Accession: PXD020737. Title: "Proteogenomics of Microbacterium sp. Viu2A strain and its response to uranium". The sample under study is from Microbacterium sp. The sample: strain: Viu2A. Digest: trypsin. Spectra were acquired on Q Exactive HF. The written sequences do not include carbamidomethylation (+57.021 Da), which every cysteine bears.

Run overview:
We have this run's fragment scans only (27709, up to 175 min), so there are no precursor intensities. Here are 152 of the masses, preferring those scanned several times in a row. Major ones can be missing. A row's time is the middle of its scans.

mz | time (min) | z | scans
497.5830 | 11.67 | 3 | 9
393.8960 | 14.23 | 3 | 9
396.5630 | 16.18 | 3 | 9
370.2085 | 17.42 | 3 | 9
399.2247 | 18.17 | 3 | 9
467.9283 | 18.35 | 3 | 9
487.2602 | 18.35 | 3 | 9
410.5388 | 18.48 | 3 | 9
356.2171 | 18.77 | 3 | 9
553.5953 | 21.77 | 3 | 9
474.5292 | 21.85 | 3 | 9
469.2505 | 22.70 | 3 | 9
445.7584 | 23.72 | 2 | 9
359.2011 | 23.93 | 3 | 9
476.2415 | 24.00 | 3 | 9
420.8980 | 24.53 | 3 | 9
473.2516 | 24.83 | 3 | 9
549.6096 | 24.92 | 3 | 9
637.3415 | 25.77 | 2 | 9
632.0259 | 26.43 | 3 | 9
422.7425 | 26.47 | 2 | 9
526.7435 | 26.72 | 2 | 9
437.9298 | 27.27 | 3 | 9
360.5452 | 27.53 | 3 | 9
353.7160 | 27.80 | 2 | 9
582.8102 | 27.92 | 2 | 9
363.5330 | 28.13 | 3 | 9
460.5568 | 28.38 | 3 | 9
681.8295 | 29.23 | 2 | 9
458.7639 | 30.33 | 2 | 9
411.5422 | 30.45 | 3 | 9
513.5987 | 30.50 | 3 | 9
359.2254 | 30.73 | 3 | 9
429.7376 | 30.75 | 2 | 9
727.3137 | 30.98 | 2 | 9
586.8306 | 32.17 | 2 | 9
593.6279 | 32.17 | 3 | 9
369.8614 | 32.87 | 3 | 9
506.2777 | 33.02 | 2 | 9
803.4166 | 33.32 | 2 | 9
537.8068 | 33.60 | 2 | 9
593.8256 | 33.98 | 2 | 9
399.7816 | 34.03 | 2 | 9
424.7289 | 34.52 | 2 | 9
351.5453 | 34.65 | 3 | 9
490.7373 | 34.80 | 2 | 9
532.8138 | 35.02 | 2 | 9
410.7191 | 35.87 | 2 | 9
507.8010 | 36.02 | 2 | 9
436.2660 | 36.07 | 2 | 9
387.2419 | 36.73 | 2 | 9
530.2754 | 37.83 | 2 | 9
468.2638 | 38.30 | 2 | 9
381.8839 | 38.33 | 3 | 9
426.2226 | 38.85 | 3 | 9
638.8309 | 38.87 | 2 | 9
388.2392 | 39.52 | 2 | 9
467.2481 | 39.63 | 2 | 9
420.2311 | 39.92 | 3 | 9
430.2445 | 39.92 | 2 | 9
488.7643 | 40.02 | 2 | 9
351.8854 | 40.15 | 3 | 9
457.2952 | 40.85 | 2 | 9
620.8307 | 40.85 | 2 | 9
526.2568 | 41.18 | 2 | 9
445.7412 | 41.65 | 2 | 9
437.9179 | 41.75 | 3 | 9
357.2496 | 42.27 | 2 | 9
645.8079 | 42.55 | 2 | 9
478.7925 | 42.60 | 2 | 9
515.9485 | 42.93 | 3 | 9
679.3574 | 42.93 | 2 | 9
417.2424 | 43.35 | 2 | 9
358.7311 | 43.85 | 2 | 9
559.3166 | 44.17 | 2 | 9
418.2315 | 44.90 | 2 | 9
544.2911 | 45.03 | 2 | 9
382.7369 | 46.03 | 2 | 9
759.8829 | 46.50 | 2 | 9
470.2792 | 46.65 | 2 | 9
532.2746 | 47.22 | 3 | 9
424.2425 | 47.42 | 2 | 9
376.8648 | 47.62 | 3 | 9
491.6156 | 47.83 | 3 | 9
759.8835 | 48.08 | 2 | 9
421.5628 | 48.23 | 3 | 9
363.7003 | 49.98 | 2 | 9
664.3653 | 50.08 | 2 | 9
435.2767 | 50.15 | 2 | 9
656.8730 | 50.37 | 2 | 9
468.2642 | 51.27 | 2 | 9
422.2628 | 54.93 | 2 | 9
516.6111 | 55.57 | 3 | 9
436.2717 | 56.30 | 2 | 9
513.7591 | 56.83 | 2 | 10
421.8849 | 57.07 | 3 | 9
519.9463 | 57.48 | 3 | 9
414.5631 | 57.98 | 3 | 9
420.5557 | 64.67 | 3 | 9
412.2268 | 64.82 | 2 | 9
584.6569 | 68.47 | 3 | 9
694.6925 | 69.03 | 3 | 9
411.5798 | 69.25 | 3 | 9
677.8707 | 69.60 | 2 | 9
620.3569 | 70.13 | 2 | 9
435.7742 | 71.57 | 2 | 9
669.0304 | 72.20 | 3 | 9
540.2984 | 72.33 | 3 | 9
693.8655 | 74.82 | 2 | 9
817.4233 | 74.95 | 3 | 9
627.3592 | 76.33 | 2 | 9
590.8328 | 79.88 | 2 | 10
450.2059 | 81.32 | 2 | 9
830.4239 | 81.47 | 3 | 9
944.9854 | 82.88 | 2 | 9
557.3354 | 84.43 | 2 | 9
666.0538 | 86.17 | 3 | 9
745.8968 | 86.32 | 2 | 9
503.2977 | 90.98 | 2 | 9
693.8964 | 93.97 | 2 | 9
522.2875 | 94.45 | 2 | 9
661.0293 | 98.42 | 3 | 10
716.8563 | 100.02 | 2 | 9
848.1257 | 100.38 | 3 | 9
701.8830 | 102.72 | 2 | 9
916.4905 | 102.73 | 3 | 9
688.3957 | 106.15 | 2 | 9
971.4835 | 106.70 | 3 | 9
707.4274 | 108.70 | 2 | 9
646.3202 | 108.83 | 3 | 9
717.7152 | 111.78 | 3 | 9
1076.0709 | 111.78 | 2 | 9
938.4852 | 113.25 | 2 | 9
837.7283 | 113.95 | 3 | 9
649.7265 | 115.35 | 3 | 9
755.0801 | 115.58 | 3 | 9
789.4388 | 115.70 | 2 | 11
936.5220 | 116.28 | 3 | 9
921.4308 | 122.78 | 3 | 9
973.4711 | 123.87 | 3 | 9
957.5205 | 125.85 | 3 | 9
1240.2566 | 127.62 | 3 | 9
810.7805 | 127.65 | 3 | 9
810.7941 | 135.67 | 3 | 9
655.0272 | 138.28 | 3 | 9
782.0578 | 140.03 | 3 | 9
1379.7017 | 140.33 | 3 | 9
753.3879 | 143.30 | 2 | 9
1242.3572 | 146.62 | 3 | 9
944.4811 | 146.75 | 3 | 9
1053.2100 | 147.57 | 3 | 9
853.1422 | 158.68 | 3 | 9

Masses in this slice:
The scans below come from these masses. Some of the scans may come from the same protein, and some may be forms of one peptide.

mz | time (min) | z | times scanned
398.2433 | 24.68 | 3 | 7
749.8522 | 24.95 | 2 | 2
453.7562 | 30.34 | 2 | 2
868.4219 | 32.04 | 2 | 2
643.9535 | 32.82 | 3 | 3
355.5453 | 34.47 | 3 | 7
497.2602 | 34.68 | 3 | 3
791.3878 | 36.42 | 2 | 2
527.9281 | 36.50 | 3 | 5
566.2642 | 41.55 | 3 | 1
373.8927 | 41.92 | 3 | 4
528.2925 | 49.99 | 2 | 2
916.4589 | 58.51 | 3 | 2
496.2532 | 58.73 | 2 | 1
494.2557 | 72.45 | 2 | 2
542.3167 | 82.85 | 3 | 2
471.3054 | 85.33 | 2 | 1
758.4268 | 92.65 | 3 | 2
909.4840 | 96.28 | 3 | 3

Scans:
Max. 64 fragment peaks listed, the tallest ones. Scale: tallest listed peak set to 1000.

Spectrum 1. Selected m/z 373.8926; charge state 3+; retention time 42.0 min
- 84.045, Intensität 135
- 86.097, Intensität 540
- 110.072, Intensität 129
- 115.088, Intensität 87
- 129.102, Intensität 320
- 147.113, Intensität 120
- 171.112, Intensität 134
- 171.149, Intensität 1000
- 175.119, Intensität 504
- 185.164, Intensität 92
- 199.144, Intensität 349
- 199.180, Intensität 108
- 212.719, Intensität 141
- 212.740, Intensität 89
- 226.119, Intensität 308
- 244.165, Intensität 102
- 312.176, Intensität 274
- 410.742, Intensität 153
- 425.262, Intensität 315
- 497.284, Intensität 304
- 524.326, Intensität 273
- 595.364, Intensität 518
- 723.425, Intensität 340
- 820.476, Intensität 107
Candidate peptides:
#1 VVTPQAVLHR, 0.99
Identified fragments:
y1 175.12
y2 312.18
y3 425.26
y4 524.33
y5 595.36
y6 723.43
y7 820.48
y7(2+) 410.74
b2 199.14
a2 171.15
internal AV 171.11
internal PQ 226.12
Imm-Q-17 84.05
Imm-L/I 86.10
Imm-H 110.07

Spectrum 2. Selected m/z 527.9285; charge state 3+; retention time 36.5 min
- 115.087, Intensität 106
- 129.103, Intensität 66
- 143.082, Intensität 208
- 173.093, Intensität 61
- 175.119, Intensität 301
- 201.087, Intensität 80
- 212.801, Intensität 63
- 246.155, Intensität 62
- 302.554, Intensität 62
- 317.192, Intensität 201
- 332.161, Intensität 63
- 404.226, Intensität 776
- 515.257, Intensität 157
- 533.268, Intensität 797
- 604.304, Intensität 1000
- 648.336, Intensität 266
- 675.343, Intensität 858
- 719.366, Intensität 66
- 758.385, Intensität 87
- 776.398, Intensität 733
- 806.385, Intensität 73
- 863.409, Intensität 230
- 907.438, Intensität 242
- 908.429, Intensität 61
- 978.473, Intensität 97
Candidate peptides:
#1 KSTPYAAGMAAESAAR, 0.99
Identified fragments:
y1 175.12
y2 246.16
y3 317.19
y4 404.23
y5 533.27
y6 604.30
y7 675.34
y8 806.39
y9 863.41
b6 648.34
b7 719.37
b8 776.40
b9 907.44
b10 978.47
y5-18 515.26
b8-18 758.39
internal AA-28 115.09
internal AA 143.08
internal AE-28 173.09
internal AE 201.09
internal PYA 332.16

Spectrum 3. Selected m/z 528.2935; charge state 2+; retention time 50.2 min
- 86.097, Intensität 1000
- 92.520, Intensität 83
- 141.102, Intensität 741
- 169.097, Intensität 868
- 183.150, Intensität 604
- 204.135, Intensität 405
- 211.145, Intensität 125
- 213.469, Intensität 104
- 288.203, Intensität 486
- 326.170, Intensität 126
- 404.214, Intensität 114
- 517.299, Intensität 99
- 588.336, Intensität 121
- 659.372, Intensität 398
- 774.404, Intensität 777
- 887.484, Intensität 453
Candidate peptides:
#1 APIDAALAEGK, 0.90
Identified fragments:
y2 204.14
y4 404.21
y5 517.30
y6 588.34
y7 659.37
y8 774.40
y9 887.48
b2 169.10
a2 141.10
internal PI-28 183.15
internal PI 211.15
internal PID 326.17
Imm-L/I 86.10

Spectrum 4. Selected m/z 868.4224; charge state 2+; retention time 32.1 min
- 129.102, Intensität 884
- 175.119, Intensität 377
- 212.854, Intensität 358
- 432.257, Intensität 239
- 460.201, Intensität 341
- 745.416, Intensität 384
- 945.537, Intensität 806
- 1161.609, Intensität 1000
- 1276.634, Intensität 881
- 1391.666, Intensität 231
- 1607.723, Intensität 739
Candidate peptides:
#1 KSEDDSESIEALKER, 0.99
Identified fragments:
y1 175.12
y3 432.26
y6 745.42
y8 945.54
y10 1161.61
y11 1276.63
y12 1391.67
y14 1607.72
b4 460.20

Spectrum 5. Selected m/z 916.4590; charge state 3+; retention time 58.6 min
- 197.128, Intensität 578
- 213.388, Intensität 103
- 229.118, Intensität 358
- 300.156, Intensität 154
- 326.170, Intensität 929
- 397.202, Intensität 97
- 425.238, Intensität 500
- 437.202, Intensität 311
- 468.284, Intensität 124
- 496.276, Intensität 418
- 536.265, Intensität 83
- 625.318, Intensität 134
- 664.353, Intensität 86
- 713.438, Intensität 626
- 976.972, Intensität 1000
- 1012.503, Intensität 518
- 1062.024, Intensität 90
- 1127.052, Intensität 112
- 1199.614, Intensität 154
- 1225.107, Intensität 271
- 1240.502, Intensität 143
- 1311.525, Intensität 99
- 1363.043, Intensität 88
Candidate peptides:
#1 AVEPVEVAPAPTSNADEANGDAPLTRR, 0.90
Identified fragments:
y6 713.44
y11 1199.61
y19(2+) 976.97
y20(2+) 1012.50
y21(2+) 1062.02
b3 300.16
b4 397.20
b5 496.28
b6 625.32
a5 468.28
internal PV 197.13
internal VE 229.12
internal VEP 326.17
internal VEPV 425.24

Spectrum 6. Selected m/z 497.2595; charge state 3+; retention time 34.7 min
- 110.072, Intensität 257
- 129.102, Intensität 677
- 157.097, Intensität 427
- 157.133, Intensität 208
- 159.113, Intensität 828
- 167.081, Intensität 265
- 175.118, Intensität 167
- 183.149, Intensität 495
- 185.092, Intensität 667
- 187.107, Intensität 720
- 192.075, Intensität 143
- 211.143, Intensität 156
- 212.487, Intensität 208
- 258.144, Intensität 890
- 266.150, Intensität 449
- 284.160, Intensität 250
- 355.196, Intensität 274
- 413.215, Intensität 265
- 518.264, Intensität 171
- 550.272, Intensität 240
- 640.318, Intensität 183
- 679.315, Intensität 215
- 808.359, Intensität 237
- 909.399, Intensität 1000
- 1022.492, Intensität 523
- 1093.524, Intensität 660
Candidate peptides:
#1 LPSVALTEEHHEK, 0.99
Identified fragments:
y3 413.22
y4 550.27
y5 679.32
y6 808.36
y7 909.40
y8 1022.49
y9 1093.52
y11(2+) 640.32
b2 211.14
y1-18 129.10
y2-18 258.14
a2 183.15
internal PS-28 157.10
internal SV-28 159.11
internal PS-18 167.08
internal PS 185.09
internal SV 187.11
internal PSV-18 266.15
internal PSV 284.16
internal PSVA 355.20
Imm-H 110.07

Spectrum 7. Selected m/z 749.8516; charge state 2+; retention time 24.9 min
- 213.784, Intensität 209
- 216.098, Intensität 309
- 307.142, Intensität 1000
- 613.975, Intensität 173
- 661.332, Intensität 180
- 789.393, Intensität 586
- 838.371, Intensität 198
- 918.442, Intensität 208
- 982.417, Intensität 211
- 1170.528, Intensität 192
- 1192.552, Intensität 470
Candidate peptides:
#1 SQLDHEGASGPICK, 0.99
Identified fragments:
y2 307.14
y6 661.33
y8 789.39
y9 918.44
y11 1170.53
b2 216.10
b8 838.37
b10 982.42
b12 1192.55

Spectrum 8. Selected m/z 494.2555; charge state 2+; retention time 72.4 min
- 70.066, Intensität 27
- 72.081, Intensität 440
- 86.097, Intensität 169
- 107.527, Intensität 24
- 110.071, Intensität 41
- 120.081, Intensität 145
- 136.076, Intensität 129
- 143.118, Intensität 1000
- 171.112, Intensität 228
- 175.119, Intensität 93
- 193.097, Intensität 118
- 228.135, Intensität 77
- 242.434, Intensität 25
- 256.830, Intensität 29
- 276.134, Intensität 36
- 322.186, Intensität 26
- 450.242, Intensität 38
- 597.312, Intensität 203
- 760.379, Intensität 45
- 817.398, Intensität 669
Candidate peptides:
#1 AVGYFQFR, 0.99
Identified fragments:
y1 175.12
y2 322.19
y3 450.24
y4 597.31
y5 760.38
y6 817.40
b2 171.11
b3 228.14
a2 143.12
internal FQ 276.13
Imm-V 72.08
Imm-F 120.08
Imm-Y 136.08

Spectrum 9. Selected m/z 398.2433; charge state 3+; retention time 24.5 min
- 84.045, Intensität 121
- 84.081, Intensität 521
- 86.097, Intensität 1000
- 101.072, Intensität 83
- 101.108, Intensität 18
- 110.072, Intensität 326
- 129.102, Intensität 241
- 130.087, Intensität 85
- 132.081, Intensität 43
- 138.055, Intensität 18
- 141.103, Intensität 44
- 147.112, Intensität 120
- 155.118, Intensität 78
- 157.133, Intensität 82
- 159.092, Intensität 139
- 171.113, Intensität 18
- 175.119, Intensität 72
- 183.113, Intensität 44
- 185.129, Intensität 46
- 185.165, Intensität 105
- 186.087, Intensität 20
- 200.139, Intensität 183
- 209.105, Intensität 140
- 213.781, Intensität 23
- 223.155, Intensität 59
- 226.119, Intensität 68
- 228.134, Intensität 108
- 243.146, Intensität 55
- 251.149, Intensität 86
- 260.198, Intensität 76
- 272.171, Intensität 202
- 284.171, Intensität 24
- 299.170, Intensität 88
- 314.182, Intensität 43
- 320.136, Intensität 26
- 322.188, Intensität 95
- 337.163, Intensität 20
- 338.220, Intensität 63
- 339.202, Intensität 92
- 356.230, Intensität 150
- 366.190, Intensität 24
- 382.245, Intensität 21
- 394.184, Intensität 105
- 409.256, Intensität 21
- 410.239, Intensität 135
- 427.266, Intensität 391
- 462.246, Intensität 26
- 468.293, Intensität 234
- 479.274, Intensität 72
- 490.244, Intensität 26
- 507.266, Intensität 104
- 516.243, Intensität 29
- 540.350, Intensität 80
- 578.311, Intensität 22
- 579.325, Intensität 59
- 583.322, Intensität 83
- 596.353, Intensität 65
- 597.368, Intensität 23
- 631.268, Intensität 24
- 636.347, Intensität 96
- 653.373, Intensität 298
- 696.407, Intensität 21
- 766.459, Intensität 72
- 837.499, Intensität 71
Candidate peptides:
#1 KNIALGQAHIK, 0.99
Identified fragments:
y1 147.11
y2 260.20
y4 468.29
y5 596.35
y6 653.37
y7 766.46
y8 837.50
b2 243.15
b3 356.23
b4 427.27
b5 540.35
b6 597.37
y1-18 129.10
y1-17 130.09
y5-17 579.33
y6-17 636.35
b2-17 226.12
b3-18 338.22
b3-17 339.20
b4-18 409.26
b4-17 410.24
a1 101.11
internal IA-28 157.13
internal LG 171.11
internal IA 185.13
internal GQ 186.09
internal NI-28 200.14
internal AH 209.11
internal HI-28 223.16
internal NI 228.13
internal HI 251.15
internal NIA 299.17
internal AHI 322.19
internal QAH 337.16
internal GQAH 394.18
Imm-Q-17 84.05
Imm-K-17 84.08
Imm-L/I 86.10
Imm-Q 101.07
Imm-H 110.07

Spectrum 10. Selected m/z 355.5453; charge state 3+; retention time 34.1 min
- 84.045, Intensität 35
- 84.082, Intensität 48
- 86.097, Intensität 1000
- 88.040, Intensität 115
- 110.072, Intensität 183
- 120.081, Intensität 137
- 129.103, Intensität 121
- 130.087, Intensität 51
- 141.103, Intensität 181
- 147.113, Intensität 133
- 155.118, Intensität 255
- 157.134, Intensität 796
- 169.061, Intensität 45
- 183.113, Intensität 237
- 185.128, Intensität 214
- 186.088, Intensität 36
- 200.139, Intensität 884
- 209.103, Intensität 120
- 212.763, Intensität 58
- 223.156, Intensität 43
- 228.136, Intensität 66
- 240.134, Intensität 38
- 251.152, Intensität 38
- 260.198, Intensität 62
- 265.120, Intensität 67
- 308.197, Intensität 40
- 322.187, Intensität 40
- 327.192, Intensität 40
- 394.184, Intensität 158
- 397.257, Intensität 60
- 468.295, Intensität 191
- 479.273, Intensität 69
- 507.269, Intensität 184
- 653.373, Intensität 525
Against scan 9, the neutral mass is about 128.09 Da lighter. The peaks in common include that scan's y1, y2, y4 and y6. Moved by the same mass: that scan's b3 to 228.14 (b2 here).
Candidate peptides:
#1 NIALGQAHIK, 0.99
Identified fragments:
y1 147.11
y2 260.20
y3 397.26
y4 468.30
y6 653.37
y6(2+) 327.19
b2 228.14
y1-18 129.10
y1-17 130.09
a2 200.14
internal IA-28 157.13
internal IA 185.13
internal GQ 186.09
internal AH 209.10
internal HI-28 223.16
internal HI 251.15
internal AHI 322.19
internal GQAH 394.18
Imm-Q-17 84.05
Imm-K-17 84.08
Imm-L/I 86.10
Imm-H 110.07

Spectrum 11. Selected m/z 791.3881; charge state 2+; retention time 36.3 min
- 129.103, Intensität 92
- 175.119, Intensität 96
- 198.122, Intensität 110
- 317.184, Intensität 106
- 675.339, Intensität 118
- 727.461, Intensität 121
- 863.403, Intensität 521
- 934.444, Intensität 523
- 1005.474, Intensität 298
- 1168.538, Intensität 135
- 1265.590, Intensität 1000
Same neutral mass as scan 2, in a different charge state and at about the same time. Recurring here: scan 2's y1, y7 and y9.
Candidate peptides:
#1 KSTPYAAGMAAESAAR, 0.99
Identified fragments:
y1 175.12
y7 675.34
y9 863.40
y10 934.44
y11 1005.47
y12 1168.54
b3 317.18
b13 1265.59
b2-18 198.12

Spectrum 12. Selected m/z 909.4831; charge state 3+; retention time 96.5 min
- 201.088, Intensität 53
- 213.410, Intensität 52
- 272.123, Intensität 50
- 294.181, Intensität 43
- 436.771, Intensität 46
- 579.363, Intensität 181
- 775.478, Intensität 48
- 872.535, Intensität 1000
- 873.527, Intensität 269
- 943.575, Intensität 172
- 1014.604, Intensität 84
Candidate peptides:
#1 LTGSTPVISNEEAAAAAEAAPPVPPLPR, 0.60
Identified fragments:
y5 579.36
y7 775.48
y8 872.54
y8(2+) 436.77
y9 943.58
y10 1014.60
internal EA 201.09
internal EAA 272.12
internal PPV 294.18

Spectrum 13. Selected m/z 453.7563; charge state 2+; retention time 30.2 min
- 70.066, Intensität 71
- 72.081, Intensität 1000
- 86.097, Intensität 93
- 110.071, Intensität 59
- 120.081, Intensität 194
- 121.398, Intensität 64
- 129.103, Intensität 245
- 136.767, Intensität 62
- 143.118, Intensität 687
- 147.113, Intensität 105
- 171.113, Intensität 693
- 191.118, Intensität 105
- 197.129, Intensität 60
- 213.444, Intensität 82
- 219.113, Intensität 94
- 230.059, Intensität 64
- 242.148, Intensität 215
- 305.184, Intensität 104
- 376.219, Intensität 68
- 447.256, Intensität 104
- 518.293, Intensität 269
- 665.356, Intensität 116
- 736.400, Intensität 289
Candidate peptides:
#1 VAAFAAASAK, 0.99
Identified fragments:
y1 147.11
y3 305.18
y4 376.22
y5 447.26
y6 518.29
y7 665.36
y8 736.40
b2 171.11
b3 242.15
y1-18 129.10
a2 143.12
internal AF-28 191.12
internal AF 219.11
Imm-V 72.08
Imm-F 120.08

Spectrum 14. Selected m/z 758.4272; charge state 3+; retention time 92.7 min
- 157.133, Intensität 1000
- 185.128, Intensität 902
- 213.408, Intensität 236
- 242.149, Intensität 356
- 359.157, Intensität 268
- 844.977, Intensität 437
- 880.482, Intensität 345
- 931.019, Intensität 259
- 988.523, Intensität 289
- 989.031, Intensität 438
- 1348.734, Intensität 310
Candidate peptides:
#1 ALLDTAAVAVPLGGPELPQERR, 0.90
Identified fragments:
y12 1348.73
y16(2+) 844.98
y17(2+) 880.48
y18(2+) 931.02
y19(2+) 988.52
b2 185.13
a2 157.13
internal AAV 242.15
internal DTAA 359.16
y19(2+) iso1 989.03

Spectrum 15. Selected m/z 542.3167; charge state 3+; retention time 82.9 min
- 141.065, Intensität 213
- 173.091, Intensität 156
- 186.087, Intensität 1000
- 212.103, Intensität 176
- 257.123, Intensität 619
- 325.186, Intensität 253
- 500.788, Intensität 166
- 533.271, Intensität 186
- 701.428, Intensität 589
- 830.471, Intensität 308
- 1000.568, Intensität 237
Candidate peptides:
#1 ANALIAAGLEGVKLER, 0.90
Identified fragments:
y6 701.43
y7 830.47
y9 1000.57
y9(2+) 500.79
b2 186.09
b3 257.12

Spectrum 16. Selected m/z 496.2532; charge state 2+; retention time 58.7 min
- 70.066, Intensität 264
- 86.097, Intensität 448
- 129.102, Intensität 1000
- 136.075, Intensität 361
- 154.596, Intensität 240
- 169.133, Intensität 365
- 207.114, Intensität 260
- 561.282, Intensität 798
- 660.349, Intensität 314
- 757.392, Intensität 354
Candidate peptides:
#1 AYPVEWAR, 0.90
Identified fragments:
y4 561.28
y5 660.35
y6 757.39
a2 207.11
Imm-P 70.07
Imm-Y 136.08

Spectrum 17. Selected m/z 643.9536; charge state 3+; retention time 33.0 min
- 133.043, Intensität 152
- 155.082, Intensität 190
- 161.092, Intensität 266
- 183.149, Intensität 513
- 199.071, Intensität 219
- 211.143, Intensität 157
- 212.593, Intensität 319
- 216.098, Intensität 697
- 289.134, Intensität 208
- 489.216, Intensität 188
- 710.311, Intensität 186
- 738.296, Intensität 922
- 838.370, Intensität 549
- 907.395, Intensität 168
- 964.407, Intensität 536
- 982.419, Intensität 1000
Against scan 7, the neutral mass is about 431.15 Da heavier. The peaks in common include scan 7's b2, b8 and b10. Shifted by that mass: that scan's y2 to 738.30 (y6 here).
Candidate peptides:
#1 SQLDHEGASGPICKECAA, 0.90
Identified fragments:
y2 161.09
y6 738.30
b2 216.10
b6 710.31
b8 838.37
b10 982.42
b2-17 199.07
b9-18 907.40
b10-18 964.41
internal GP 155.08
internal PI-28 183.15
internal PI 211.14
internal CK 289.13
internal KECA 489.22
Imm-C(cam) 133.04

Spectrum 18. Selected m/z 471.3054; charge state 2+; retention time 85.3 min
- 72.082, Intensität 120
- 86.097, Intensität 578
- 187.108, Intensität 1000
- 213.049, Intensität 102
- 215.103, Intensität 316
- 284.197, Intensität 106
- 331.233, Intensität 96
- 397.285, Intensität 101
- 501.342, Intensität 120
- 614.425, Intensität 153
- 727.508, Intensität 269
Candidate peptides:
#1 DVVLVGVLK, 0.60
Identified fragments:
y7 727.51
b2 215.10
a2 187.11
Imm-V 72.08
Imm-L/I 86.10

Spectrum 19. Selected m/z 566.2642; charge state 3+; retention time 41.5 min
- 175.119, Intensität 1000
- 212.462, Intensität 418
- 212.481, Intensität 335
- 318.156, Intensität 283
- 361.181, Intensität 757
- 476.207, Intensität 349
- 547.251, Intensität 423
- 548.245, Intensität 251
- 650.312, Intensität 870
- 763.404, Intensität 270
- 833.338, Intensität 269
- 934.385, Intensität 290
Candidate peptides:
#1 KGSYDVLTGNDADADR, 0.90
Identified fragments:
y1 175.12
y3 361.18
y4 476.21
y5 547.25
y8 833.34
y9 934.39
b6 650.31
b7 763.40

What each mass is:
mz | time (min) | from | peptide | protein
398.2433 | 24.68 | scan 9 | KNIALGQAHIK | rpsK
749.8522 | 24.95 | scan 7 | SQLDHEGASGPICK | dUTPase (A0A4Y4BB40)
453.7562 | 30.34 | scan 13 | VAAFAAASAK | Enoyl-CoA hydratase/isomerase family protein (A0AAJ6AQ29)
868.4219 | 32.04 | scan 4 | KSEDDSESIEALKER | dUTPase (A0A4Y4BB40)
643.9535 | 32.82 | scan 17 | SQLDHEGASGPICKECAA | dUTPase (A0A4Y4BB40)
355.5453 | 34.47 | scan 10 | NIALGQAHIK | rpsK
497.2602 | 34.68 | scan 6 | LPSVALTEEHHEK | Putative carbon starvation protein (A0A4Y4BA33)
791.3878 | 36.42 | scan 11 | KSTPYAAGMAAESAAR | rpsK
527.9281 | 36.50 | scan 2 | KSTPYAAGMAAESAAR | rpsK
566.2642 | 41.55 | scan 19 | KGSYDVLTGNDADADR | pgm
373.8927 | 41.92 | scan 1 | VVTPQAVLHR | gmk
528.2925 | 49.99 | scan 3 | APIDAALAEGK | gmk
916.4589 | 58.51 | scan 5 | AVEPVEVAPAPTSNADEANGDAPLTRR | Uncharacterized protein (A0AAD4A032)
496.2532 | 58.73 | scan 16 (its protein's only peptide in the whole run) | AYPVEWAR | Cytochrome b/b6 domain-containing protein (A0AAJ5VAD1) (rests on one peptide)
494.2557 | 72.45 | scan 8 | AVGYFQFR | F0F1 ATP synthase subunit gamma (A0ACD4B256)
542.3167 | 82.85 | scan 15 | ANALIAAGLEGVKLER | pgm
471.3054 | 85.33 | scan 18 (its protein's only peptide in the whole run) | DVVLVGVLK (uncertain) | a variant or close relative of hpt, if the peptide is right (rests on one peptide)
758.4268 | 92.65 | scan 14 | ALLDTAAVAVPLGGPELPQERR | gabT
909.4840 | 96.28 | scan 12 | LTGSTPVISNEEAAAAAEAAPPVPPLPR (uncertain) | Uncharacterized protein (A0AAD4A032), if the peptide is right

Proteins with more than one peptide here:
- Scans 1 and 3: 2 peptides of Guanylate kinase (gmk, A0ACD4BBA9, Microbacterium maritypicum). These scans cover residues 38-47 and 202-212 of its 303 residues.
- Scans 2, 9, 10 and 11: 3 peptides of 30S ribosomal protein S11 (rpsK, A0ACD4B3U1, Microbacterium maritypicum). These scans cover residues 17-27 and 60-75 of its 132 residues.
- Scans 4, 7 and 17: 3 peptides of dUTPase (MLI01_19680, A0A4Y4BB40, Microbacterium maritypicum). These scans cover residues 38-52 and 108-125 of its 125 residues.
- Scans 15 and 19: 2 peptides of Phosphoglucomutase (Alpha-D-glucose-1,6-bisphosphate-dependent) (pgm, A0ACD4B4C6, Microbacterium maritypicum). These scans cover residues 179-194 and 295-310 of its 547 residues.